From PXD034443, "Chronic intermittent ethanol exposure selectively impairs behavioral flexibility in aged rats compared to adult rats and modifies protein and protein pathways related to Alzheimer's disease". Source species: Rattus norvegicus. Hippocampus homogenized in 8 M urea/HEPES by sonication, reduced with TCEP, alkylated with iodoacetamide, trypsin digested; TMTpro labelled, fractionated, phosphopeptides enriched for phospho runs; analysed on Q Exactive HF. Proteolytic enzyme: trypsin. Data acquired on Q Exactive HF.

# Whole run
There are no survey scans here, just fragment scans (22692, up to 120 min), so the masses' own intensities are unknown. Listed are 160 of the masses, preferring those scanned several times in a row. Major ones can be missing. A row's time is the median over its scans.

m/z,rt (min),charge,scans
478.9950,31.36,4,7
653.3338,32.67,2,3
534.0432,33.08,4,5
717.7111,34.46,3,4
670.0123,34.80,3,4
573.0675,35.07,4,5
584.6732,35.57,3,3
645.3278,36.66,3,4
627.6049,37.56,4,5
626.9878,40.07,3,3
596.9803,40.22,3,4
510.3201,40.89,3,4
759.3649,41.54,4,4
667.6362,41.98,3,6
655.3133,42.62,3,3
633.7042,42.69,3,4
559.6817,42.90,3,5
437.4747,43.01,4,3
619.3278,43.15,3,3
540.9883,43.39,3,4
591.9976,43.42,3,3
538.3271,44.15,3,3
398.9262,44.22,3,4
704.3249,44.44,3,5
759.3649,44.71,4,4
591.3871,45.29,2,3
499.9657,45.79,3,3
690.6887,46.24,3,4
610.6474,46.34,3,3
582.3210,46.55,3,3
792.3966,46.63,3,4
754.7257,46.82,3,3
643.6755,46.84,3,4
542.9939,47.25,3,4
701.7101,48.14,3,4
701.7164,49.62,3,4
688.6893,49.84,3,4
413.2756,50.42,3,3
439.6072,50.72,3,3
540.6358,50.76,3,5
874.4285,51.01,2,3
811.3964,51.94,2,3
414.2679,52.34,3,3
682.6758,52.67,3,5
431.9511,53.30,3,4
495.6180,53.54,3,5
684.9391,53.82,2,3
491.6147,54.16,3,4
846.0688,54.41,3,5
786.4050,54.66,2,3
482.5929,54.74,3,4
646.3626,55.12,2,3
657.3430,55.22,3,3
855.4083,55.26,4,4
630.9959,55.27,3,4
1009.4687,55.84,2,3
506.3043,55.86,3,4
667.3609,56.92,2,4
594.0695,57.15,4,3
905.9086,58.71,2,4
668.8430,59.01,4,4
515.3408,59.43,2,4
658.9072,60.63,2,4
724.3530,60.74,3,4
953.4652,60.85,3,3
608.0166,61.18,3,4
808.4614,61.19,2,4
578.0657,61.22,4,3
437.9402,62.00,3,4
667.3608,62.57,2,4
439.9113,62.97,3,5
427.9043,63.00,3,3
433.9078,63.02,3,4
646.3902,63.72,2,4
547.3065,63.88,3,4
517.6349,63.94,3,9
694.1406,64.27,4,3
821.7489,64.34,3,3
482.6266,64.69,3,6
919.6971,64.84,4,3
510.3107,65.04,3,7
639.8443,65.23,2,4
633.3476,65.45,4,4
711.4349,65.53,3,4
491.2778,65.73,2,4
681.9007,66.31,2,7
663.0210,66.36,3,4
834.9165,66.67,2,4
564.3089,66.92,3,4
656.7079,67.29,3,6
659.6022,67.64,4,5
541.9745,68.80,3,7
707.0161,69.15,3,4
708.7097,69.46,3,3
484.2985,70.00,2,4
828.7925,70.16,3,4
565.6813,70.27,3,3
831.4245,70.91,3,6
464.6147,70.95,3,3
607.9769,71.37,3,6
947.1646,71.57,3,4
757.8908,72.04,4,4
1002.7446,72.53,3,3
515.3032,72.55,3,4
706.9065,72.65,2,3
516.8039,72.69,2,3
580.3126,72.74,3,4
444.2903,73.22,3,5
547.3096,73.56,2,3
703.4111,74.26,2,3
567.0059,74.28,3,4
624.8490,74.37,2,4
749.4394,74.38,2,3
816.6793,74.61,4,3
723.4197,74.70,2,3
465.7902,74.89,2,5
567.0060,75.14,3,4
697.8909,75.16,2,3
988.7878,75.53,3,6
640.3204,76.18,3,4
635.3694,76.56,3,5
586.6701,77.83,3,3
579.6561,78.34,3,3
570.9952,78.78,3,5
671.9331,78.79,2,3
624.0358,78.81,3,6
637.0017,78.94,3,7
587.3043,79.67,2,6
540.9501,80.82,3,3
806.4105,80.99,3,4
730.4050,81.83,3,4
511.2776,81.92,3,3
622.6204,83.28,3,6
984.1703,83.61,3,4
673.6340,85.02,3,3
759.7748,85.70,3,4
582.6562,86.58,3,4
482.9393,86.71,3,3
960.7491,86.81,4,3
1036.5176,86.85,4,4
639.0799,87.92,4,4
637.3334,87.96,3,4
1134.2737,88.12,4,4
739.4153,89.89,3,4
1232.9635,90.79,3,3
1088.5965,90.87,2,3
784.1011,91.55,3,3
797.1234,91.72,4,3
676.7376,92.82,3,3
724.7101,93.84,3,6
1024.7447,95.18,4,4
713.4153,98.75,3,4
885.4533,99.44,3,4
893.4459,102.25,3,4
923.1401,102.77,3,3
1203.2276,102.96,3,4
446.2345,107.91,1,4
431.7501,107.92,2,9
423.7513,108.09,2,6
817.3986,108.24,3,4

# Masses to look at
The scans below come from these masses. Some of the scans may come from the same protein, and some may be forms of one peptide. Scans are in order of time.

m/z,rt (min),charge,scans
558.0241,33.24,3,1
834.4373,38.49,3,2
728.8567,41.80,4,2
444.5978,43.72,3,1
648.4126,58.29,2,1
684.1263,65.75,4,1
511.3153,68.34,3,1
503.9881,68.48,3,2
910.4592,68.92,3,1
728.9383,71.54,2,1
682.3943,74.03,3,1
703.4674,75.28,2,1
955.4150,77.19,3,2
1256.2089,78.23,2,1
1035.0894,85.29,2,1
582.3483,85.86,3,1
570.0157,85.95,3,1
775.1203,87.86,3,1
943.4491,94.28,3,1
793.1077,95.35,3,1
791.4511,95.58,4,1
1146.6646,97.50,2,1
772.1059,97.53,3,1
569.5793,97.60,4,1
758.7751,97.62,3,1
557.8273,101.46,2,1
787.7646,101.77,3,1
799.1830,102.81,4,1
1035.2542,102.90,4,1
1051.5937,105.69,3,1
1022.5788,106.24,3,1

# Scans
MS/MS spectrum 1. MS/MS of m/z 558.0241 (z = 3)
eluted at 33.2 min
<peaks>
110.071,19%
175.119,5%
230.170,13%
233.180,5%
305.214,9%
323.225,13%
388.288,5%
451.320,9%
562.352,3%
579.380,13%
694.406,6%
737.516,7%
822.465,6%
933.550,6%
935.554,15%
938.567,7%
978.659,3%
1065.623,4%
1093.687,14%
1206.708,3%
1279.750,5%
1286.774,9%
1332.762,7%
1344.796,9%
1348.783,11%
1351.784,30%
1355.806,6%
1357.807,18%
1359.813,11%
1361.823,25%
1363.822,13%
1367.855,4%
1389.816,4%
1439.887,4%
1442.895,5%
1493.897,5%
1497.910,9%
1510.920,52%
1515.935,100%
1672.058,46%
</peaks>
Fragment matches: {"y1": 451.320, "y3": 579.380, "y4": 694.406, "y5": 822.465, "y6": 935.554, "b1": 737.516, "b3": 978.659, "b4": 1093.687, "y3-NH3": 562.352, "precursor": 1672.058, "tag ion": 305.214}
Match: [+304.2071]-K[+304.2071]LQDAGK[+304.2071]
P(correct): 90%
From: RCG22566 (rCG_22566, A6INU6)

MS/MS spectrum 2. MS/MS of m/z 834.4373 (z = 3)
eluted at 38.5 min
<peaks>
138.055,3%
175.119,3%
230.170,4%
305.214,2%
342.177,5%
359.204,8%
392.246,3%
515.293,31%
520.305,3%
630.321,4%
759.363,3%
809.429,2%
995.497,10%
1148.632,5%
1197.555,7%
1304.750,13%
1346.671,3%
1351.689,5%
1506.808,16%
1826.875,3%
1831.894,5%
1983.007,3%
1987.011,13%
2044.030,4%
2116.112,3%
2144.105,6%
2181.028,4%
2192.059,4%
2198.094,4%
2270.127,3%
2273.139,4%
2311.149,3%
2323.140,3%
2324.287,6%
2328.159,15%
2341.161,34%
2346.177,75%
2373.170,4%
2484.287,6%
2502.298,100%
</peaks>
Fragment matches: {"y1": 175.119, "y3": 359.204, "y5": 515.293, "y6": 630.321, "y7": 759.363, "y9": 1304.750, "y11": 1506.808, "b1": 392.246, "b2": 520.305, "b5": 809.429, "b7": 995.497, "b9": 1197.555, "b13": 1987.011, "b14": 2044.030, "y3-NH3": 342.177, "tag ion": 305.214}
Match: [+304.2071]-SQTSTADSDLK[+304.2071]EDGVPSR
P(correct): 99%
From: MAP/microtubule affinity-regulating kinase 3 (Mark3, Q8VHF0)

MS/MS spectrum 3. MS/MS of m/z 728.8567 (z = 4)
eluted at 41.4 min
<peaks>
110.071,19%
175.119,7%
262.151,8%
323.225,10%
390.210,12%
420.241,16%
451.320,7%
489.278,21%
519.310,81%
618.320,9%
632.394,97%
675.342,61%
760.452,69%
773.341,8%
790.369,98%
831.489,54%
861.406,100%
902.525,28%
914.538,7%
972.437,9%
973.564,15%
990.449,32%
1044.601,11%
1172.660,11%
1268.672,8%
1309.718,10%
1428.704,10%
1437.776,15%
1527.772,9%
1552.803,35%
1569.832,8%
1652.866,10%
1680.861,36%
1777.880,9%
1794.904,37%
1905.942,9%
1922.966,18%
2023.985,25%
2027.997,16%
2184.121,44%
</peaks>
Fragment matches: {"y1": 175.119, "y2": 262.151, "y3": 390.210, "y4": 489.278, "y5": 618.320, "y6": 675.342, "y7": 790.369, "y8": 861.406, "y9": 990.449, "b1": 420.241, "b2": 519.310, "b3": 632.394, "b4": 760.452, "b5": 831.489, "b6": 902.525, "b7": 973.564, "b8": 1044.601, "b9": 1172.660, "b10": 1309.718, "b11": 1437.776, "b12": 1552.803, "b13": 1680.861, "b14": 1794.904, "b15": 1922.966, "y7-NH3": 773.341, "y9-H2O": 972.437, "b14-NH3": 1777.880, "b15-NH3": 1905.942, "a13": 1652.866, "imm H": 110.071}
Match: [+304.2071]-DVLQAAAAQHQDQNQEAN[+0.9840]GEVQSR
P(correct): 99%
From: Golgin A3 (Golga3, D3ZLD5)

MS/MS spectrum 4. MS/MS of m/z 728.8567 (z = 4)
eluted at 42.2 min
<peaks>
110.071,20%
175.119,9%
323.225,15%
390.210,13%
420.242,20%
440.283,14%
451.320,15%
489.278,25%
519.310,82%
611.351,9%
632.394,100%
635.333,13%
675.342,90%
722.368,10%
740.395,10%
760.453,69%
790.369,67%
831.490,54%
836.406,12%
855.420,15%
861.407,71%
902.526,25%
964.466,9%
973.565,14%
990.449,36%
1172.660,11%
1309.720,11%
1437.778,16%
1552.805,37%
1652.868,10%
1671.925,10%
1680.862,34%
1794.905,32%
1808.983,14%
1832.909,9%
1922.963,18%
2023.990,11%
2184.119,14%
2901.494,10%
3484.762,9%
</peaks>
The same precursor as scan 3. Shared peaks include that scan's b15, y1, y3, y4, y6, y7, y8 and y9.
Fragment matches: {"y1": 175.119, "y3": 390.210, "y4": 489.278, "y6": 675.342, "y7": 790.369, "y8": 861.407, "y9": 990.449, "b1": 420.242, "b2": 519.310, "b3": 632.394, "b4": 760.453, "b5": 831.490, "b6": 902.526, "b7": 973.565, "b9": 1172.660, "b10": 1309.720, "b11": 1437.778, "b12": 1552.805, "b13": 1680.862, "b14": 1794.905, "b15": 1922.963, "a13": 1652.868, "imm H": 110.071}
Match: [+304.2071]-DVLQAAAAQHQDQNQEAN[+0.9840]GEVQSR
P(correct): 99%
From: Golgin A3 (Golga3, D3ZLD5)

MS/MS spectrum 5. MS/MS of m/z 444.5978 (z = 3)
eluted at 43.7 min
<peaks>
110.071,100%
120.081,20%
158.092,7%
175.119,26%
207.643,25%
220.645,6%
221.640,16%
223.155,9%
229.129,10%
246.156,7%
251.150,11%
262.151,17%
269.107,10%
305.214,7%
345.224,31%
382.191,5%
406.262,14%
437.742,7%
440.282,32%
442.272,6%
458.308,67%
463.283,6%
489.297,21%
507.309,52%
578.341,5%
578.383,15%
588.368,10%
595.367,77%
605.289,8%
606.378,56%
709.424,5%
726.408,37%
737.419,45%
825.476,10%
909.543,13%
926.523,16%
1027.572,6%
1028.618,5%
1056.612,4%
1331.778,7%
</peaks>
Fragment matches: {"y1": 175.119, "y2": 246.156, "y3": 345.224, "y4": 458.308, "y5": 595.367, "y6": 726.408, "y7": 825.476, "y8": 926.523, "b1": 406.262, "b2": 507.309, "b3": 606.378, "b4": 737.419, "b5²⁺": 437.742, "y1-NH3": 158.092, "y2-NH3": 229.129, "y5-NH3": 578.341, "b2-H2O": 489.297, "b3-H2O": 588.368, "a3": 578.383, "a4": 709.424, "precursor": 1331.778, "internal HL-CO": 223.155, "internal HL": 251.150, "internal MH": 269.107, "internal MHL": 382.191, "imm H": 110.071, "tag ion": 305.214}
Match: [+304.2071]-TTVMHLVAR
P(correct): 99%
From: Ubiquitin-like protein 3 (Ubl3, Q5BJT2)

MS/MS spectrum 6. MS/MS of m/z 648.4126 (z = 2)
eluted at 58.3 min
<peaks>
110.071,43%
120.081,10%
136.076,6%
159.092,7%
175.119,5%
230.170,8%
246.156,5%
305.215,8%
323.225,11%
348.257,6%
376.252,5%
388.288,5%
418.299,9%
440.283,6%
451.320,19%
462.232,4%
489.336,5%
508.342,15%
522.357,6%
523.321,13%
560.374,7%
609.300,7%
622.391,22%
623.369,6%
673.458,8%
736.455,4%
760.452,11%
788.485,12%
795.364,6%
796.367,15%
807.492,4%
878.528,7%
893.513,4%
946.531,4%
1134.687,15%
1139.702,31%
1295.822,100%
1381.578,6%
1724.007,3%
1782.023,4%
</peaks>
Fragment matches: {"y1": 451.320, "y2": 508.342, "y4": 736.455, "y5": 807.492, "b1": 376.252, "b2": 489.336, "b3": 560.374, "b5": 788.485, "a1": 348.257, "precursor": 1295.822, "tag ion": 305.215}
Match: [+304.2071]-ALAVEGK[+304.2071]
P(correct): 60%
Runners-up: another sequence or form [40%]

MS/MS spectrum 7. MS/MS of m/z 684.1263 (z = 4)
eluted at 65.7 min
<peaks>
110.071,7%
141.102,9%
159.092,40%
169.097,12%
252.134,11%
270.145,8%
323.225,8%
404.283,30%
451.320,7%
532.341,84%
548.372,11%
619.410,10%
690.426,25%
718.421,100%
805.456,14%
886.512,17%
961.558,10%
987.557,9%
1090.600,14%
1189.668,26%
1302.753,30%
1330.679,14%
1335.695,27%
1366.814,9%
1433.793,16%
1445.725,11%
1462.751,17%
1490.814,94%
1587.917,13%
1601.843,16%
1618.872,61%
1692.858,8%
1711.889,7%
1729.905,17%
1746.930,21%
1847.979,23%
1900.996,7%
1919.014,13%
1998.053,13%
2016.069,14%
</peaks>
Fragment matches: {"y1": 451.320, "y2": 548.372, "y4": 805.456, "y5": 961.558, "y6": 1090.600, "y7": 1189.668, "y8": 1302.753, "y9": 1433.793, "y10": 1490.814, "y11": 1618.872, "y12": 1746.930, "y13": 1847.979, "y14": 1919.014, "y15": 2016.069, "b1": 404.283, "b2": 532.341, "b3": 718.421, "b5": 886.512, "b6": 987.557, "y11-NH3": 1601.843, "y12-NH3": 1729.905, "y14-H2O": 1900.996, "y15-H2O": 1998.053, "a3": 690.426, "internal PA-CO": 141.102, "internal PA": 169.097, "internal PAT-H2O": 252.134, "internal PAT": 270.145, "imm W": 159.092}
Match: [+304.2071]-VQWPATQQGMLVERPC[+57.0215]PK[+304.2071]
P(correct): 99%
From: Adhesion G protein-coupled receptor L1 (Adgrl1, O88917)

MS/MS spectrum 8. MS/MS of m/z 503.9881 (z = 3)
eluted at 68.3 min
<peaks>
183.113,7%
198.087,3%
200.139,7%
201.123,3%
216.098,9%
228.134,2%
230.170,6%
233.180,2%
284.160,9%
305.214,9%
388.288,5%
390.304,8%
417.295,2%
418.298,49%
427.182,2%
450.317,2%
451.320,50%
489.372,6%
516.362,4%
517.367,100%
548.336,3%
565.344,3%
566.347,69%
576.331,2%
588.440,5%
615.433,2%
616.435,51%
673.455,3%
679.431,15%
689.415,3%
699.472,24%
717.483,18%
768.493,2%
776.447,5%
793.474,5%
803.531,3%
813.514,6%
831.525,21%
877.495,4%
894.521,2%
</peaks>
Fragment matches: {"y1": 451.320, "y2": 566.347, "y3": 679.431, "y4": 793.474, "y5": 894.521, "b1": 418.298, "b2": 517.367, "b3": 616.435, "b4": 717.483, "b5": 831.525, "y2-H2O": 548.336, "y4-NH3": 776.447, "y5-NH3": 877.495, "b4-H2O": 699.472, "b5-H2O": 813.514, "a1": 390.304, "a2": 489.372, "a3": 588.440, "a5": 803.531, "internal VT-H2O": 183.113, "internal TN-H2O": 198.087, "internal NL-CO": 200.139, "internal VT": 201.123, "internal TN": 216.098, "internal NL": 228.134, "tag ion": 305.214}
Match: [+304.2071]-LVVTNLDK[+304.2071]
P(correct): 99%
From: Nck-associated protein 1 (Nckap1, P55161)

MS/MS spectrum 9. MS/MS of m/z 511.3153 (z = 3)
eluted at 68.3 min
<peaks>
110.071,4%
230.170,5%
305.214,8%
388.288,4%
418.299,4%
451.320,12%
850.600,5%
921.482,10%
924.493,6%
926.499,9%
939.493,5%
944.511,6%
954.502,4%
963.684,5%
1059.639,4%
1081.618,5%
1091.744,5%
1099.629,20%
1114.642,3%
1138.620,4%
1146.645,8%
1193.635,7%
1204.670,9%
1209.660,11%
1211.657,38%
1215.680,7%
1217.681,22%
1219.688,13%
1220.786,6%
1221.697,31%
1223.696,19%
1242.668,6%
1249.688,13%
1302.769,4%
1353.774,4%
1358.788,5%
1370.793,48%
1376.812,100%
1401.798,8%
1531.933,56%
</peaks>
Fragment matches: none
Match: not identified

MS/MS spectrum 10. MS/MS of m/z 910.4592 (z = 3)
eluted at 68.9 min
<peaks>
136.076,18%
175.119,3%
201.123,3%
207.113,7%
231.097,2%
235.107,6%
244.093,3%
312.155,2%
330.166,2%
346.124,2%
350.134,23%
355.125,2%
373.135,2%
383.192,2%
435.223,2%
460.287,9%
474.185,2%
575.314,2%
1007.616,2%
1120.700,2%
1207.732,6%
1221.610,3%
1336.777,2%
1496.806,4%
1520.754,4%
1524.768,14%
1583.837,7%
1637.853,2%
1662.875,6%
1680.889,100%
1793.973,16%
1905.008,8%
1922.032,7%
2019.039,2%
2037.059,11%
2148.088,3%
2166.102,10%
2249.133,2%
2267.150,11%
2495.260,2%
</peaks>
Fragment matches: {"y1": 175.119, "y4": 460.287, "y5": 575.314, "y6": 1007.616, "y7": 1120.700, "y8": 1207.732, "y9": 1336.777, "y10": 1496.806, "y11": 1583.837, "y12": 1680.889, "y13": 1793.973, "y14": 1922.032, "y15": 2037.059, "y16": 2166.102, "y17": 2267.150, "y19": 2495.260, "b2": 235.107, "b3": 350.134, "y12-H2O": 1662.875, "y14-NH3": 1905.008, "y15-H2O": 2019.039, "y16-H2O": 2148.088, "y17-H2O": 2249.133, "a2": 207.113, "internal SL": 201.123, "internal TE": 231.097, "internal DQ": 244.093, "internal DLT-H2O": 312.155, "internal DLT": 330.166, "internal TED": 346.124, "internal EDQ-H2O": 355.125, "internal EDQ": 373.135, "internal TEDQ": 474.185, "imm Y": 136.076}
Match: YADLTEDQLPSC[+57.0215]ESLK[+304.2071]DTIAR
P(correct): 99%
From: Phosphoglycerate mutase 1 (Pgam1, P25113)

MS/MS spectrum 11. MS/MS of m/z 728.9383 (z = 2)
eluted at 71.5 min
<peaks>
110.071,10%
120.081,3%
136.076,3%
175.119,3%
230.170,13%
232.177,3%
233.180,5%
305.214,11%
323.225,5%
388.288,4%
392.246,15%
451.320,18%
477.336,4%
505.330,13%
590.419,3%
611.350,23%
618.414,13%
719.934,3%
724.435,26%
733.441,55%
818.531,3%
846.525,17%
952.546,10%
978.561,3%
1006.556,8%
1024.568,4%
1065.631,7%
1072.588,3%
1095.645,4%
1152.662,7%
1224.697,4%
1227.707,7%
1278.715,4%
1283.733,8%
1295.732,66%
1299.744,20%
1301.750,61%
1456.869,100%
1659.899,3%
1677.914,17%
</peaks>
Fragment matches: {"y1": 451.320, "y2": 611.350, "y3": 724.435, "y5": 952.546, "y6": 1065.631, "b1": 392.246, "b2": 505.330, "b3": 618.414, "b4": 733.441, "b5": 846.525, "b6": 1006.556, "a2": 477.336, "a3": 590.419, "a5": 818.531, "a6": 978.561, "precursor-H2O²⁺": 719.934, "precursor": 1456.869, "tag ion": 305.214}
Match: [+304.2071]-SLLDIC[+57.0215]K[+304.2071]
P(correct): 90%
Runners-up: [+304.2071]-SLLDLC[+57.0215]K[+304.2071] [5%]
From: WASH complex subunit 4 (Washc4, A0ABK0LHS6)

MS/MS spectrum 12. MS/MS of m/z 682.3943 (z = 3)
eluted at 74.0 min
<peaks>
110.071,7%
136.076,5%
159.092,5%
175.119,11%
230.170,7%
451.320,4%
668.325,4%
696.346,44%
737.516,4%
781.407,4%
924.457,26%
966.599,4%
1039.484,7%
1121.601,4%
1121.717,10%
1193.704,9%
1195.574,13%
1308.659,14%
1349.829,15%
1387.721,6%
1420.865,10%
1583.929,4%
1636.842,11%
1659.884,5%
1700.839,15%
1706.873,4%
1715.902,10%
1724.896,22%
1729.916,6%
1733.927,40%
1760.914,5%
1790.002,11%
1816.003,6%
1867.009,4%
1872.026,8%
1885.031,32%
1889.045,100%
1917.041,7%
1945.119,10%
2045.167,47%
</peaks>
Fragment matches: {"y1": 175.119, "y5": 696.346, "y7": 924.457, "y8": 1039.484, "y10": 1195.574, "y11": 1308.659, "b1": 737.516, "b5": 1121.717, "b7": 1349.829, "b8": 1420.865, "b9": 1583.929, "precursor": 2045.167, "imm Y": 136.076, "imm W": 159.092}
Match: [+304.2071]-K[+304.2071]LGVDLDAYTWR
P(correct): 99%
From: Trifunctional purine biosynthetic protein adenosine-3 (Gart, A6JLG8)

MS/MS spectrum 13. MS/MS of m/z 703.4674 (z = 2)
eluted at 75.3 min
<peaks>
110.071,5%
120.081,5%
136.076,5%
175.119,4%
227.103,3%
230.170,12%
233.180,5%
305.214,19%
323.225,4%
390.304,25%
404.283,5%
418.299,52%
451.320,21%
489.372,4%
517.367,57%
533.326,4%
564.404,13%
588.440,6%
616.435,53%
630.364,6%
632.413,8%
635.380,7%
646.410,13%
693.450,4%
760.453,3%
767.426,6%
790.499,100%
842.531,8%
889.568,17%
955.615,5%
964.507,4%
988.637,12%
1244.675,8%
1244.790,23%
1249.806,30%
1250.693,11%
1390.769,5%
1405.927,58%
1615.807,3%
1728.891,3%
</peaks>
Fragment matches: {"y1": 451.320, "y2": 564.404, "y3": 693.450, "y4": 790.499, "y5": 889.568, "y6": 988.637, "b1": 418.299, "b2": 517.367, "b3": 616.435, "b5": 842.531, "b6": 955.615, "a1": 390.304, "a2": 489.372, "a3": 588.440, "precursor": 1405.927, "internal PE": 227.103, "tag ion": 305.214}
Match: [+304.2071]-IVVPEIK[+304.2071]
P(correct): 99%
From: Calcium/calmodulin-dependent protein kinase kinase 2 (Camkk2, O88831)

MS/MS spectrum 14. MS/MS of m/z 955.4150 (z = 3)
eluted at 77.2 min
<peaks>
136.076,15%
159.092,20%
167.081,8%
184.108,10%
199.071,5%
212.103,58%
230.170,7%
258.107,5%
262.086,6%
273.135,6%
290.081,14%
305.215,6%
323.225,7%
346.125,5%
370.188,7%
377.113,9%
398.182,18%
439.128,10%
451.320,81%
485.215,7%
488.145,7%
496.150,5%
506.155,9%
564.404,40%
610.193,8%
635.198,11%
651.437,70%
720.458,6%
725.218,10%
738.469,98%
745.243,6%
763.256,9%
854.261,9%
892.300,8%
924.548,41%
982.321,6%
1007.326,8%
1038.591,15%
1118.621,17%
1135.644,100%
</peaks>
Fragment matches: {"y1": 451.320, "y2": 564.404, "y3": 651.437, "y4": 738.469, "y5": 924.548, "y6": 1038.591, "y7": 1135.644, "b2": 290.081, "b3": 377.113, "b4": 506.155, "b5": 635.198, "b6": 763.256, "b7": 892.300, "b8": 1007.326, "y4-H2O": 720.458, "y7-NH3": 1118.621, "b4-H2O": 488.145, "b6-H2O": 745.243, "a2": 262.086, "internal PN-CO": 184.108, "internal PN": 212.103, "internal EQ": 258.107, "internal ESE": 346.125, "internal PNW": 398.182, "internal C[+57.0215]YD": 439.128, "internal PNWS": 485.215, "internal GC[+57.0215]YD": 496.150, "imm Y": 136.076, "imm W": 159.092, "tag ion": 305.215}
Match: C[+57.0215]ESEEQEDGGGC[+57.0215]YDIPNWSSLK[+304.2071]
P(correct): 99%
From: Glycogen debranching enzyme (Agl, A6HVA9)

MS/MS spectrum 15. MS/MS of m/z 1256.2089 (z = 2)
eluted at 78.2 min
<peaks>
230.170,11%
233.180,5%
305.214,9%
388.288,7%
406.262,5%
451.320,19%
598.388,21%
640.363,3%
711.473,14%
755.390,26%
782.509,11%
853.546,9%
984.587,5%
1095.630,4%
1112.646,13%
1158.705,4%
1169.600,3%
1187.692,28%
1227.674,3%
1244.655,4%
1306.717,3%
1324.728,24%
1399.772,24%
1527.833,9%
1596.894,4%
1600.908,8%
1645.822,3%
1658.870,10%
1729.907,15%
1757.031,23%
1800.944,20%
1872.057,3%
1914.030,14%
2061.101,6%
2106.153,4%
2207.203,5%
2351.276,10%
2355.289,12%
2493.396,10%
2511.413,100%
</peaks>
Fragment matches: {"y1": 451.320, "y2": 598.388, "y3": 711.473, "y4": 782.509, "y5": 853.546, "y6": 984.587, "y7": 1112.646, "y8": 1227.674, "y9": 1324.728, "y10": 1757.031, "y11": 1872.057, "y13": 2106.153, "b1": 406.262, "b3": 640.363, "b4": 755.390, "b5": 1187.692, "b7": 1399.772, "b8": 1527.833, "b9": 1658.870, "b10": 1729.907, "b11": 1800.944, "b12": 1914.030, "b13": 2061.101, "y9-H2O": 1306.717, "precursor": 2511.413, "tag ion": 305.214}
Match: [+304.2071]-TSFDK[+304.2071]PDQMAALFK[+304.2071]
P(correct): 99%
From: Nck-associated protein 1 (Nckap1, P55161)

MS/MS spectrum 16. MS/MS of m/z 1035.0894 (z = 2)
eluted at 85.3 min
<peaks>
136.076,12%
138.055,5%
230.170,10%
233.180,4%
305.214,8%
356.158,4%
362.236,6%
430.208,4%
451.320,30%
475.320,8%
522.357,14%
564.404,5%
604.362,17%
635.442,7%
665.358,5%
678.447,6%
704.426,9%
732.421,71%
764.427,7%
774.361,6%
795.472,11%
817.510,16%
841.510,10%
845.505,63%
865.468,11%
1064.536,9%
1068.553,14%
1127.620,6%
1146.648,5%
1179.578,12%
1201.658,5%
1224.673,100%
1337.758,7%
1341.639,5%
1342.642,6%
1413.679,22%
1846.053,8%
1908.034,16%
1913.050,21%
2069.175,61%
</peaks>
Fragment matches: {"y1": 451.320, "y2": 522.357, "y3": 635.442, "y4": 795.472, "y7": 1127.620, "y8": 1224.673, "y9": 1337.758, "b1": 362.236, "b2": 475.320, "b3": 604.362, "b4": 732.421, "b5": 845.505, "b8": 1146.648, "a4": 704.426, "a5": 817.510, "precursor": 2069.175, "internal PGFQ": 430.208, "tag ion": 305.214}
Match: [+304.2071]-GLEQIPGFQC[+57.0215]LAK[+304.2071]
P(correct): 99%
From: Serine hydrolase RBBP9 (Rbbp9, O88350)

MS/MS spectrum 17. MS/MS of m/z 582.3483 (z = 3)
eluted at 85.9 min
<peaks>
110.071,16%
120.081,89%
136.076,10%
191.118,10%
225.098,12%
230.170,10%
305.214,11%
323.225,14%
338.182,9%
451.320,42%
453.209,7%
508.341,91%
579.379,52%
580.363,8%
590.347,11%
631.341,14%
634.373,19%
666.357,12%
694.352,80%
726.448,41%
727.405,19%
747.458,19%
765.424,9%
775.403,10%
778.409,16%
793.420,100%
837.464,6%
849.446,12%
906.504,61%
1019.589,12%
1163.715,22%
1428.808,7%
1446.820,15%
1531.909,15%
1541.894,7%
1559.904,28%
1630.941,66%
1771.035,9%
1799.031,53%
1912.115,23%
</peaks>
Fragment matches: {"y1": 451.320, "y2": 508.341, "y3": 579.379, "y4": 726.448, "b2": 225.098, "b3": 338.182, "b4": 453.209, "b6": 694.352, "b7": 793.420, "b8": 906.504, "b9": 1019.589, "b7-H2O": 775.403, "a6": 666.357, "a7": 765.424, "imm H": 110.071, "imm F": 120.081, "tag ion": 305.214}
Match: SHIDQLVLIFAGK[+304.2071]
P(correct): 99%
From: Ubiquilin-1 (Ubqln1, Q9JJP9)

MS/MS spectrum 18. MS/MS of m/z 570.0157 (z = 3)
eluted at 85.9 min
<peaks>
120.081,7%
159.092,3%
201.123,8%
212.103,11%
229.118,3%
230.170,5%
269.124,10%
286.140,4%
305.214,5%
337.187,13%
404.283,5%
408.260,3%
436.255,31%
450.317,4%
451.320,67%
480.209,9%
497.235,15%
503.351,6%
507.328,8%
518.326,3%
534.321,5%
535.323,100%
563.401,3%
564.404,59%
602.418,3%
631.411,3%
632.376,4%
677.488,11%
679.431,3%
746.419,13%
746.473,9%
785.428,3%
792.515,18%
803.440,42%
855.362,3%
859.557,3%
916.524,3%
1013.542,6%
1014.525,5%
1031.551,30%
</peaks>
Fragment matches: {"y1": 451.320, "y2": 564.404, "y3": 677.488, "y4": 792.515, "b1": 436.255, "b2": 535.323, "b3": 632.376, "b4": 746.419, "b5": 803.440, "b6": 916.524, "b7": 1031.551, "b5-H2O": 785.428, "b7-H2O": 1013.542, "b7-NH3": 1014.525, "a1": 408.260, "a2": 507.328, "internal LD-CO": 201.123, "internal PN": 212.103, "internal LD": 229.118, "internal PNG": 269.124, "internal GLD": 286.140, "internal PNGLD": 497.235, "tag ion": 305.214}
Match: [+304.2071]-MVPNGLDILK[+304.2071]
P(correct): 99%
From: Glycogen debranching enzyme (Agl, A6HVA9)

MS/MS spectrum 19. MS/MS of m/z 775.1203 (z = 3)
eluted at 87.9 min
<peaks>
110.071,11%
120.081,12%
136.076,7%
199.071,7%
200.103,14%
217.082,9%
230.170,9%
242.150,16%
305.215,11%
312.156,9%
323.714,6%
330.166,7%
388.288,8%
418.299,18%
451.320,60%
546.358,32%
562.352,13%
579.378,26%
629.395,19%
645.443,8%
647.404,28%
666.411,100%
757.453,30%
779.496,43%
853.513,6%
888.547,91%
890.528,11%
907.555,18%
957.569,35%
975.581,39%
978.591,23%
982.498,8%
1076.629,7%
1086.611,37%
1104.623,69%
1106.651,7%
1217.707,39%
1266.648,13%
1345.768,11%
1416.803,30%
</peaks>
Fragment matches: {"y1": 451.320, "y2": 579.378, "y3": 666.411, "y4": 779.496, "y5": 907.555, "y6": 978.591, "y7": 1106.651, "b1": 418.299, "b2": 546.358, "b3": 647.404, "b5": 888.547, "b6": 975.581, "b7": 1104.623, "b8": 1217.707, "b9": 1345.768, "b10": 1416.803, "y2-NH3": 562.352, "y5-NH3": 890.528, "b3-H2O": 629.395, "b4-H2O": 757.453, "b6-H2O": 957.569, "b7-H2O": 1086.611, "a7": 1076.629, "internal SE-H2O": 199.071, "internal QA": 200.103, "internal SE": 217.082, "internal QL": 242.150, "internal LSE-H2O": 312.156, "internal LSE": 330.166, "tag ion": 305.215}
Match: [+304.2071]-LQTQLSELQAQLSQK[+304.2071]
P(correct): 99%
From: Nuclear mitotic apparatus protein 1 (Numa1, F1LW91)

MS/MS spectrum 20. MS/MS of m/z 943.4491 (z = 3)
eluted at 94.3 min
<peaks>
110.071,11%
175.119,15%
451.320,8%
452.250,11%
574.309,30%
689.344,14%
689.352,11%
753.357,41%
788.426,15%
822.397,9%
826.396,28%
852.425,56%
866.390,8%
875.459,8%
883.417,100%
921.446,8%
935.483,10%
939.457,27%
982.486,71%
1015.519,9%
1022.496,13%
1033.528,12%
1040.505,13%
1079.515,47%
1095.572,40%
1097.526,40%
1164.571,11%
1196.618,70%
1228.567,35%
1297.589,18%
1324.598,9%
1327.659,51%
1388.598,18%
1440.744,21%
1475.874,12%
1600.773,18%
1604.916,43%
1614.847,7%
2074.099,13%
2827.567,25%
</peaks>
Fragment matches: {"y1": 175.119, "y4": 574.309, "y6": 826.396, "y7": 883.417, "y8": 982.486, "y9": 1095.572, "y10": 1196.618, "y11": 1327.659, "y12": 1440.744, "y13": 1600.773, "b1": 452.250, "b3": 753.357, "b4": 852.425, "b5": 939.457, "b6": 1040.505, "b7": 1097.526, "b8": 1228.567, "b9": 1388.598, "y7-NH3": 866.390, "b4-CH4SO": 788.426, "b5-CH4SO": 875.459, "b5-H2O": 921.446, "b6-H2O": 1022.496, "b7-CH4SO": 1033.528, "b7-H2O": 1079.515, "b8-CH4SO": 1164.571, "b9-CH4SO": 1324.598, "imm H": 110.071}
Match: [+304.2071]-M[+15.9949]WDVSTGMC[+57.0215]LMTLVGHDNWVR
P(correct): 99%
From: Platelet-activating factor acetylhydrolase IB subunit alpha (Pafah1b1, P63004)

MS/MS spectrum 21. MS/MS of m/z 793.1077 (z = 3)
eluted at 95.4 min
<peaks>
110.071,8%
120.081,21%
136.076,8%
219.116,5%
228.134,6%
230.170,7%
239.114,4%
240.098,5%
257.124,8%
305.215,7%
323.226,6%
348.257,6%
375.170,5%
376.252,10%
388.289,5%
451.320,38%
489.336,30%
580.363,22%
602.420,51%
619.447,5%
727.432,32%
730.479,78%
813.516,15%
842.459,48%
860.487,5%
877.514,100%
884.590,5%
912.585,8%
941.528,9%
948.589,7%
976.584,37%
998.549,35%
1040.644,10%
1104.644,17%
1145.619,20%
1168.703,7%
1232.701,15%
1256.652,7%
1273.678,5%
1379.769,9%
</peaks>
Fragment matches: {"y1": 451.320, "y2": 580.363, "y3": 727.432, "y4": 842.459, "y5": 941.528, "y6": 998.549, "y7": 1145.619, "y8": 1273.678, "b1": 376.252, "b2": 489.336, "b3": 602.420, "b4": 730.479, "b5": 877.514, "b6": 976.584, "b7": 1104.644, "b8": 1232.701, "b9": 1379.769, "y8-NH3": 1256.652, "b5-CH4SO": 813.516, "b5-NH3": 860.487, "b6-CH4SO": 912.585, "b7-CH4SO": 1040.644, "b8-CH4SO": 1168.703, "a1": 348.257, "a6": 948.589, "internal VQ": 228.134, "internal QQ": 257.124, "internal QM[+15.9949]V": 375.170, "imm F": 120.081, "tag ion": 305.215}
Match: [+304.2071]-ALLQM[+15.9949]VQQFGVDFEK[+304.2071]
P(correct): 99%
From: Dynamin-2 (Dnm2, P39052)

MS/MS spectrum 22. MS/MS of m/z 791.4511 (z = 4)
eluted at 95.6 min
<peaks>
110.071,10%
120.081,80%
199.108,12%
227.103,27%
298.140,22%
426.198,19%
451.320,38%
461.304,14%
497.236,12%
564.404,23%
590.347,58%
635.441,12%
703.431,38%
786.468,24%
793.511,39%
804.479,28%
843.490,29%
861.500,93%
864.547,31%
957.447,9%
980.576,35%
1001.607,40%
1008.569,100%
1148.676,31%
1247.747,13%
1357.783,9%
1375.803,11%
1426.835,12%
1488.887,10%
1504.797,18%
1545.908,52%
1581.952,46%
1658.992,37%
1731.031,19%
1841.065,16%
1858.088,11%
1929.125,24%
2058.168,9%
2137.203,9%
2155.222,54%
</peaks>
Fragment matches: {"y1": 451.320, "y2": 564.404, "y3": 635.441, "y5": 793.511, "y6": 864.547, "y7": 1001.607, "y8": 1148.676, "y9": 1247.747, "y10": 1375.803, "y11": 1488.887, "y12": 1545.908, "y13": 1658.992, "y15": 1858.088, "y16": 1929.125, "y17": 2058.168, "y18": 2155.222, "b2": 461.304, "b3": 590.347, "b4": 703.431, "b5": 804.479, "b6": 861.500, "b7": 1008.569, "b12": 1504.797, "y10-H2O": 1357.783, "y15-NH3": 1841.065, "y18-H2O": 2137.203, "b5-H2O": 786.468, "b6-H2O": 843.490, "a7": 980.576, "internal PE-CO": 199.108, "internal PE": 227.103, "internal PEA": 298.140, "internal PEAQ": 426.198, "internal PEAQA": 497.236, "imm H": 110.071, "imm F": 120.081}
Match: [+304.2071]-GVEITGFPEAQALGLQVFHAGTALK[+304.2071]
P(correct): 99%
From: Trifunctional purine biosynthetic protein adenosine-3 (Gart, A6JLG8)

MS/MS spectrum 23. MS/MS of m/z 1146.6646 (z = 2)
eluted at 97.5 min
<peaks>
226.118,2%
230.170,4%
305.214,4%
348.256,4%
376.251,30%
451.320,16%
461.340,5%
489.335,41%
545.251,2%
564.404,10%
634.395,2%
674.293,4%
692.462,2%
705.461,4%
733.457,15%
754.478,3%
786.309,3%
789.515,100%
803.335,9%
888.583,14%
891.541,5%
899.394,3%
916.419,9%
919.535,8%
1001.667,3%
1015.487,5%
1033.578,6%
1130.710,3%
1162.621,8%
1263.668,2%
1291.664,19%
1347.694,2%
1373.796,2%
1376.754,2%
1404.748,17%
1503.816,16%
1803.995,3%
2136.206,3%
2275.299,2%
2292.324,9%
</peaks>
Fragment matches: {"y1": 451.320, "y2": 564.404, "y3": 692.462, "y4": 789.515, "y5": 888.583, "y6": 1001.667, "y7": 1130.710, "y9": 1373.796, "y12": 1803.995, "b1": 376.251, "b2": 489.335, "b4": 733.457, "b5": 919.535, "b6": 1033.578, "b7": 1162.621, "b8": 1291.664, "b9": 1404.748, "b10": 1503.816, "a1": 348.256, "a2": 461.340, "a4": 705.461, "a5": 891.541, "a8": 1263.668, "a9": 1376.754, "precursor": 2292.324, "internal PQ": 226.118, "internal PFWN": 545.251, "internal PFWNE": 674.293, "internal PFWNEE": 803.335, "tag ion": 305.214}
Match: [+304.2071]-ALPFWNEEIVPQIK[+304.2071]
P(correct): 99%
From: Phosphoglycerate mutase 1 (Pgam1, P25113)

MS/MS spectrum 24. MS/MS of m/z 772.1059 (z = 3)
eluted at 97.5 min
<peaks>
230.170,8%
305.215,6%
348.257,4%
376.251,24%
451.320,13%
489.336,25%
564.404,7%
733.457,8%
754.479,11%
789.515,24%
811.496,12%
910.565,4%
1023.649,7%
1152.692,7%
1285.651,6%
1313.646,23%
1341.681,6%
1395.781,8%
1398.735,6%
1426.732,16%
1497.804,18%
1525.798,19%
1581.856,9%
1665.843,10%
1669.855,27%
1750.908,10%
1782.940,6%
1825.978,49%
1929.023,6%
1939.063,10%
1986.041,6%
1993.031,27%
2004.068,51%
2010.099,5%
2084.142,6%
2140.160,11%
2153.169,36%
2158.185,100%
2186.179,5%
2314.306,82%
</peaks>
Relative to scan 23, the neutral mass is about 21.98 Da heavier. Shared peaks include scan 23's b1, b2, b4, y1, y2 and y4. Shifted by that mass: that scan's b8 to 1313.646, b9 to 1426.732, b10 to 1525.798, y7 to 1152.692, y9 to 1395.781.
Fragment matches: {"y1": 451.320, "y2": 564.404, "y4": 789.515, "y7": 1152.692, "y9": 1395.781, "y10": 1581.856, "y12": 1825.978, "y13": 1939.063, "b1": 376.251, "b2": 489.336, "b4": 733.457, "b8": 1313.646, "b9": 1426.732, "b10": 1525.798, "b12": 1750.908, "a1": 348.257, "a8": 1285.651, "a9": 1398.735, "a10": 1497.804, "precursor": 2314.306, "tag ion": 305.215}
Match: [+304.2071]-ALPFWNEEIVPQIK[+304.2071] with a sodium ion in place of a proton (+21.982 Da); the site is not settled
P(correct): 90%
From: Phosphoglycerate mutase 1 (Pgam1, P25113)

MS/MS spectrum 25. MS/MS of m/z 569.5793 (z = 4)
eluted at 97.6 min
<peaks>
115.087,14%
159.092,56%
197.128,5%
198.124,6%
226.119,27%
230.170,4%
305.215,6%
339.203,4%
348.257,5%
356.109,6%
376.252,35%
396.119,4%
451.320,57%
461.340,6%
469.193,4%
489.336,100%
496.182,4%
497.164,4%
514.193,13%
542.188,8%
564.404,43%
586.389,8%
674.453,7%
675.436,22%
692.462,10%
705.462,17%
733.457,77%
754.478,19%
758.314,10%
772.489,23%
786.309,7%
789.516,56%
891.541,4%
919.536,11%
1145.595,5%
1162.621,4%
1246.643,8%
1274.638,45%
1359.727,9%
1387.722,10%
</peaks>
Compared with scan 23, the neutral mass is about 17.03 Da lighter. The peaks in common include scan 23's b1, b2, b4, b5, y1, y2, y3 and y4. Moved by the same mass: that scan's b7 to 1145.595, b8 to 1274.638, b9 to 1387.722.
Fragment matches: {"y1": 451.320, "y2": 564.404, "y3": 692.462, "y4": 789.516, "b1": 376.252, "b2": 489.336, "b3": 586.389, "b4": 733.457, "b5": 919.536, "b7": 1145.595, "b8": 1274.638, "b9": 1387.722, "y3-H2O": 674.453, "y3-NH3": 675.436, "y4-NH3": 772.489, "a1": 348.257, "a2": 461.340, "a4": 705.462, "a5": 891.541, "a8": 1246.643, "a9": 1359.727, "internal VP": 197.128, "internal PQ-CO": 198.124, "internal PQ": 226.119, "internal PQI": 339.203, "internal N[-17.0265]EE": 356.109, "internal N[-17.0265]EEI": 469.193, "internal WN[-17.0265]EE": 542.188, "internal PFWN[-17.0265]EE": 786.309, "imm W": 159.092, "tag ion": 305.215}
Match: [+304.2071]-ALPFWN[-17.0265]EEIVPQIK[+304.2071]
P(correct): 70%
Runners-up: another sequence or form [30%]
From: Phosphoglycerate mutase 1 (Pgam1, P25113), if the peptide is right

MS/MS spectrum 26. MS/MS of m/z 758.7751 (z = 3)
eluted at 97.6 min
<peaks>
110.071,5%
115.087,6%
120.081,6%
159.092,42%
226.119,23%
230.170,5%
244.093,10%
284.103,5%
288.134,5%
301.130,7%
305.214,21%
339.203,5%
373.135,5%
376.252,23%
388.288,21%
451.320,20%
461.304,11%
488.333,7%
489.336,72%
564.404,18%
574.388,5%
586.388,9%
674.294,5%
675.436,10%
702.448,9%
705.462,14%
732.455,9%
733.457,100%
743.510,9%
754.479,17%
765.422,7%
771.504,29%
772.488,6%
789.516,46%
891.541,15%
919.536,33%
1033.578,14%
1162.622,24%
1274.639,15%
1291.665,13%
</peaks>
Fragment matches: none
Match: unknown

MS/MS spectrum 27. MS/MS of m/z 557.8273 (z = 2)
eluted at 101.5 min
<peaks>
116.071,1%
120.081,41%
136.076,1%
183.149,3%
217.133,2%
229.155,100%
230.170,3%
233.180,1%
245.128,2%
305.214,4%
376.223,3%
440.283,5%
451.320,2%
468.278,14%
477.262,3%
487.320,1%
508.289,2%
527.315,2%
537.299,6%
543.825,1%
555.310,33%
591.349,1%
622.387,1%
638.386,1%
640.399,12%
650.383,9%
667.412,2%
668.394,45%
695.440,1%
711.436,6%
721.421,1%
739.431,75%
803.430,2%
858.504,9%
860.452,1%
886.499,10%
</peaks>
Fragment matches: {"y2": 229.155, "y3": 376.223, "b1": 468.278, "b2": 555.310, "b3": 668.394, "b4": 739.431, "b5": 886.499, "b2-H2O": 537.299, "b3-H2O": 650.383, "b4-H2O": 721.421, "a1": 440.283, "a2": 527.315, "a3": 640.399, "a4": 711.436, "a5": 858.504, "internal FP-CO": 217.133, "internal FP": 245.128, "imm F": 120.081, "imm Y": 136.076, "tag ion": 305.214}
Match: [+304.2071]-YSIAFPL
P(correct): 95%
From: Nck-associated protein 1 (Nckap1, P55161)

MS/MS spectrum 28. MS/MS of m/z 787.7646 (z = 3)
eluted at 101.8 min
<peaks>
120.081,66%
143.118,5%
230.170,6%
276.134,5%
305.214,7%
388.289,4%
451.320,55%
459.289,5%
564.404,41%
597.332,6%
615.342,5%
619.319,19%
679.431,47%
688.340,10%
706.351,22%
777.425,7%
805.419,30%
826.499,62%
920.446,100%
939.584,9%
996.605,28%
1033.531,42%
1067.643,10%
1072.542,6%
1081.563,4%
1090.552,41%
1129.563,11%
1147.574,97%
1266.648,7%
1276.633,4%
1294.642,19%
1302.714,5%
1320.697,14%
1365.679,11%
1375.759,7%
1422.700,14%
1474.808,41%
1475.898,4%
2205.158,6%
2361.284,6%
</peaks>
Fragment matches: {"y1": 451.320, "y2": 564.404, "y3": 679.431, "y4": 826.499, "y5": 939.584, "y6": 996.605, "y7": 1067.643, "b2": 459.289, "b3": 619.319, "b4": 706.351, "b5": 805.419, "b6": 920.446, "b7": 1033.531, "b8": 1090.552, "b9": 1147.574, "b10": 1294.642, "b11": 1365.679, "b12": 1422.700, "b4-H2O": 688.340, "b8-H2O": 1072.542, "b9-H2O": 1129.563, "b10-H2O": 1276.633, "a5": 777.425, "a10": 1266.648, "precursor": 2361.284, "internal GFA": 276.134, "imm F": 120.081, "tag ion": 305.214}
Match: [+304.2071]-PGC[+57.0215]SVDLGGFAGLFDLK[+304.2071]
P(correct): 99%
From: Trifunctional purine biosynthetic protein adenosine-3 (Gart, A6JLG8)

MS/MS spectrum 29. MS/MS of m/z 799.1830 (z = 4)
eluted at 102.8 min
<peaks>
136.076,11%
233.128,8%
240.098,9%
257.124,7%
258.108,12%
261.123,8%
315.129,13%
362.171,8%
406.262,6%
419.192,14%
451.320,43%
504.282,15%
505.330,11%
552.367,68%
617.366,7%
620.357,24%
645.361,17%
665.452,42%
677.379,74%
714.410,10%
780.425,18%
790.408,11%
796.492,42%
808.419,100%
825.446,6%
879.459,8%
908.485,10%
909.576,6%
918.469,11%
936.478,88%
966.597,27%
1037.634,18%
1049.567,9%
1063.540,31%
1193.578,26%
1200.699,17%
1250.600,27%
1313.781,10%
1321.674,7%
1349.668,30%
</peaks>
Fragment matches: {"y1": 451.320, "y2": 552.367, "y3": 665.452, "y4": 796.492, "y5": 909.576, "y6": 966.597, "y7": 1037.634, "y8": 1200.699, "y9": 1313.781, "b1": 406.262, "b2": 505.330, "b3": 620.357, "b4": 677.379, "b5": 808.419, "b6": 936.478, "b8": 1193.578, "b9": 1250.600, "b10": 1349.668, "b5-H2O": 790.408, "b6-H2O": 918.469, "a5": 780.425, "a6": 908.485, "a10": 1321.674, "internal PY-CO": 233.128, "internal QE-H2O": 240.098, "internal QQ": 257.124, "internal QE": 258.108, "internal PY": 261.123, "internal QEG": 315.129, "internal PYT": 362.171, "internal PYTG": 419.192, "internal PYTGIL": 645.361, "imm Y": 136.076}
Match: [+304.2071]-TVDGMQQEGVPYTGILYAGIMLTK[+304.2071]
P(correct): 99%
From: Trifunctional purine biosynthetic protein adenosine-3 (Gart, A6JLG8)

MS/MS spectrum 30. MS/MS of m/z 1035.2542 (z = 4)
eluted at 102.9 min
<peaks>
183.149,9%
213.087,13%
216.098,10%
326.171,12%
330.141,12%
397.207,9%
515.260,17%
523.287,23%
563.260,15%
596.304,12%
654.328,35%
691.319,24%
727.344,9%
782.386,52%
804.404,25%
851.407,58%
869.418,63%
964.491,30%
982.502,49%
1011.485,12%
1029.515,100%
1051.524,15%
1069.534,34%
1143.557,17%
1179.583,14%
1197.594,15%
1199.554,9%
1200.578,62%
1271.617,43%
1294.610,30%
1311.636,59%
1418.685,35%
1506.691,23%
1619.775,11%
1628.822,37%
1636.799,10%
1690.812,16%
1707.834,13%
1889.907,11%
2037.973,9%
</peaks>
Fragment matches: {"y4": 563.260, "y5": 691.319, "y6": 804.404, "y8": 1029.515, "y8²⁺": 515.260, "y9": 1143.557, "y10": 1200.578, "y11": 1271.617, "y12": 1418.685, "y14": 1628.822, "b2": 523.287, "b3": 654.328, "b4": 782.386, "b5": 869.418, "b6": 982.502, "b7": 1069.534, "b8": 1197.594, "b9": 1311.636, "b12": 1636.799, "b13": 1707.834, "b16": 2037.973, "b5-H2O": 851.407, "b6-H2O": 964.491, "b7-H2O": 1051.524, "b8-H2O": 1179.583, "b9-NH3": 1294.610, "b11-NH3": 1506.691, "b12-NH3": 1619.775, "b13-NH3": 1690.812, "b15-NH3": 1889.907, "internal PD": 213.087, "internal QS": 216.098, "internal PDL": 326.171, "internal SQN": 330.141, "internal PDLA": 397.207, "internal PQLQE": 596.304}
Match: [+304.2071]-SMMQSLSQNPDLAAQMMLNNPLFAGNPQLQEQMR
P(correct): 99%
From: Ubiquilin-1 (Ubqln1, Q9JJP9)

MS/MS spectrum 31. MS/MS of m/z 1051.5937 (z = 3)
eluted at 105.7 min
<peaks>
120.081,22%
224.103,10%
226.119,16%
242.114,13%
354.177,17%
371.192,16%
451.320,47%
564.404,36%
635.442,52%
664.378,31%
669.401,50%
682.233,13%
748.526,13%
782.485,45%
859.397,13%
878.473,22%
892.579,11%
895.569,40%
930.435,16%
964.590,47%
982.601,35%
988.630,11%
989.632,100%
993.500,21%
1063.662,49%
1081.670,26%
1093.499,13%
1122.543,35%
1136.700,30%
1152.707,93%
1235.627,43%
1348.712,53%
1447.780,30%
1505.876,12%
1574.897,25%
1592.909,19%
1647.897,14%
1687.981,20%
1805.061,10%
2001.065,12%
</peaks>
Fragment matches: {"y6": 664.378, "y8": 878.473, "y9": 993.500, "y10": 1122.543, "y11": 1235.627, "y12": 1348.712, "y13": 1447.780, "y15": 1647.897, "y18": 2001.065, "b3": 669.401, "b4": 782.485, "b5": 895.569, "b6": 982.601, "b7": 1081.670, "b8": 1152.707, "b11": 1505.876, "b12": 1592.909, "b14": 1805.061, "b6-H2O": 964.590, "b7-H2O": 1063.662, "b12-H2O": 1574.897, "b13-H2O": 1687.981, "internal PQ": 226.119, "internal PQQ": 354.177, "imm F": 120.081}
Match: [+304.2071]-LNHLLSVAPQQSLVLLEDVDAAFLSR
P(correct): 99%
From: Mitochondrial chaperone BCS1 (Bcs1l, A6JVV4)

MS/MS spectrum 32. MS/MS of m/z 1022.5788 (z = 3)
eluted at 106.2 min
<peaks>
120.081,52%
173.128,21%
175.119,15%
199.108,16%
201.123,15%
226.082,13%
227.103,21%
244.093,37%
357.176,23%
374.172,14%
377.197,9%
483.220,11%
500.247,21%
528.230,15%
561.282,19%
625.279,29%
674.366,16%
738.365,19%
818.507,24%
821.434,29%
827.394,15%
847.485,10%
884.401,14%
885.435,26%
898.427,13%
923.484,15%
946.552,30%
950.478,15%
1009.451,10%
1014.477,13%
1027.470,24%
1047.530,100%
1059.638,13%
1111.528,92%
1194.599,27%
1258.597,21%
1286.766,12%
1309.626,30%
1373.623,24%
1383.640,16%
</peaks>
Fragment matches: {"y5": 818.507, "b6": 847.485, "b7": 946.552, "b8": 1059.638, "b10": 1286.766, "imm F": 120.081}
Match: [+304.2071]-DGAVSLVINLGSGAFEAIVEPVNGK[+304.2071] picked at isotope +1
P(correct): 60%
Runners-up: another sequence or form [40%]
From: Neurexin-3 (Nrxn3, Q07310), if the peptide is right

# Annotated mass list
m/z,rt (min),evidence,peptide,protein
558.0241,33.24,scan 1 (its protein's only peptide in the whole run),[+304.2071]-K[+304.2071]LQDAGK[+304.2071],RCG22566 (A6INU6) (rests on one peptide)
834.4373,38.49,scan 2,[+304.2071]-SQTSTADSDLK[+304.2071]EDGVPSR,Mark3
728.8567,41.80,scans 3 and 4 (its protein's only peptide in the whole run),[+304.2071]-DVLQAAAAQHQDQNQEAN[+0.9840]GEVQSR,Golga3 (rests on one peptide)
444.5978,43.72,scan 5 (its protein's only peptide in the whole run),[+304.2071]-TTVMHLVAR,Ubl3 (rests on one peptide)
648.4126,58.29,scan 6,[+304.2071]-ALAVEGK[+304.2071] (uncertain),-
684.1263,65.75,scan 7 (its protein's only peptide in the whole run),[+304.2071]-VQWPATQQGMLVERPC[+57.0215]PK[+304.2071],Adgrl1 (rests on one peptide)
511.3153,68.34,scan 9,unknown,-
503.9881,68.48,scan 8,[+304.2071]-LVVTNLDK[+304.2071],Nckap1
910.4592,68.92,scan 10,YADLTEDQLPSC[+57.0215]ESLK[+304.2071]DTIAR,Pgam1
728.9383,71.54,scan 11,[+304.2071]-SLLDIC[+57.0215]K[+304.2071],Washc4
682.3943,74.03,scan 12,[+304.2071]-K[+304.2071]LGVDLDAYTWR,Gart
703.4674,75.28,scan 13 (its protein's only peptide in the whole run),[+304.2071]-IVVPEIK[+304.2071],Camkk2 (rests on one peptide)
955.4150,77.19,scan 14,C[+57.0215]ESEEQEDGGGC[+57.0215]YDIPNWSSLK[+304.2071],Agl
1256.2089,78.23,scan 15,[+304.2071]-TSFDK[+304.2071]PDQMAALFK[+304.2071],Nckap1
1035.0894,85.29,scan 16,[+304.2071]-GLEQIPGFQC[+57.0215]LAK[+304.2071],Rbbp9
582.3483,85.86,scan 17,SHIDQLVLIFAGK[+304.2071],Ubqln1
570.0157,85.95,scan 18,[+304.2071]-MVPNGLDILK[+304.2071],Agl
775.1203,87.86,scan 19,[+304.2071]-LQTQLSELQAQLSQK[+304.2071],Numa1
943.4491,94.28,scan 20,[+304.2071]-M[+15.9949]WDVSTGMC[+57.0215]LMTLVGHDNWVR,Pafah1b1
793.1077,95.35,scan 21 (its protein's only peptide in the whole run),[+304.2071]-ALLQM[+15.9949]VQQFGVDFEK[+304.2071],Dnm2 (rests on one peptide)
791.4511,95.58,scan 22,[+304.2071]-GVEITGFPEAQALGLQVFHAGTALK[+304.2071],Gart
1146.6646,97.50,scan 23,[+304.2071]-ALPFWNEEIVPQIK[+304.2071],Pgam1
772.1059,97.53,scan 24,"[+304.2071]-ALPFWNEEIVPQIK[+304.2071] and a sodium ion in place of a proton (+21.982 Da), position not fixed by the fragments",Pgam1
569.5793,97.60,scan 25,[+304.2071]-ALPFWN[-17.0265]EEIVPQIK[+304.2071] (uncertain),"Pgam1, if the peptide is right"
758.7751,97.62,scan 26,unknown,-
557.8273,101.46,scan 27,[+304.2071]-YSIAFPL,Nckap1
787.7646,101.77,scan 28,[+304.2071]-PGC[+57.0215]SVDLGGFAGLFDLK[+304.2071],Gart
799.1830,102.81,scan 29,[+304.2071]-TVDGMQQEGVPYTGILYAGIMLTK[+304.2071],Gart
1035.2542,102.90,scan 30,[+304.2071]-SMMQSLSQNPDLAAQMMLNNPLFAGNPQLQEQMR,Ubqln1
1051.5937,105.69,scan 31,[+304.2071]-LNHLLSVAPQQSLVLLEDVDAAFLSR,Bcs1l
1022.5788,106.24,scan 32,[+304.2071]-DGAVSLVINLGSGAFEAIVEPVNGK[+304.2071] picked at isotope +1 (uncertain),"Nrxn3, if the peptide is right"

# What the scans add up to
- Scans 8, 15 and 27: 3 peptides of Nck-associated protein 1 (Nckap1, P55161). These scans cover residues 565-571, 670-677 and 882-895 of its 1128 residues.
- Scans 10, 23 and 24: 2 peptides of Phosphoglycerate mutase 1 (Pgam1, P25113). These scans cover residues 142-176 of its 254 residues. Scan 25 may belong here too.
- Scans 12, 22, 28 and 29: 4 peptides of Trifunctional purine biosynthetic protein adenosine-3 (Gart, A6JLG8). These scans cover residues 258-281, 351-375, 464-480 and 697-708 of its 1010 residues.
- Scans 14 and 18: 2 peptides of Glycogen debranching enzyme (Agl, A6HVA9). These scans cover residues 911-932 and 1167-1176 of its 1532 residues.
- Scans 17 and 30: 2 peptides of Ubiquilin-1 (Ubqln1, Q9JJP9). These scans cover residues 62-74 and 396-429 of its 582 residues.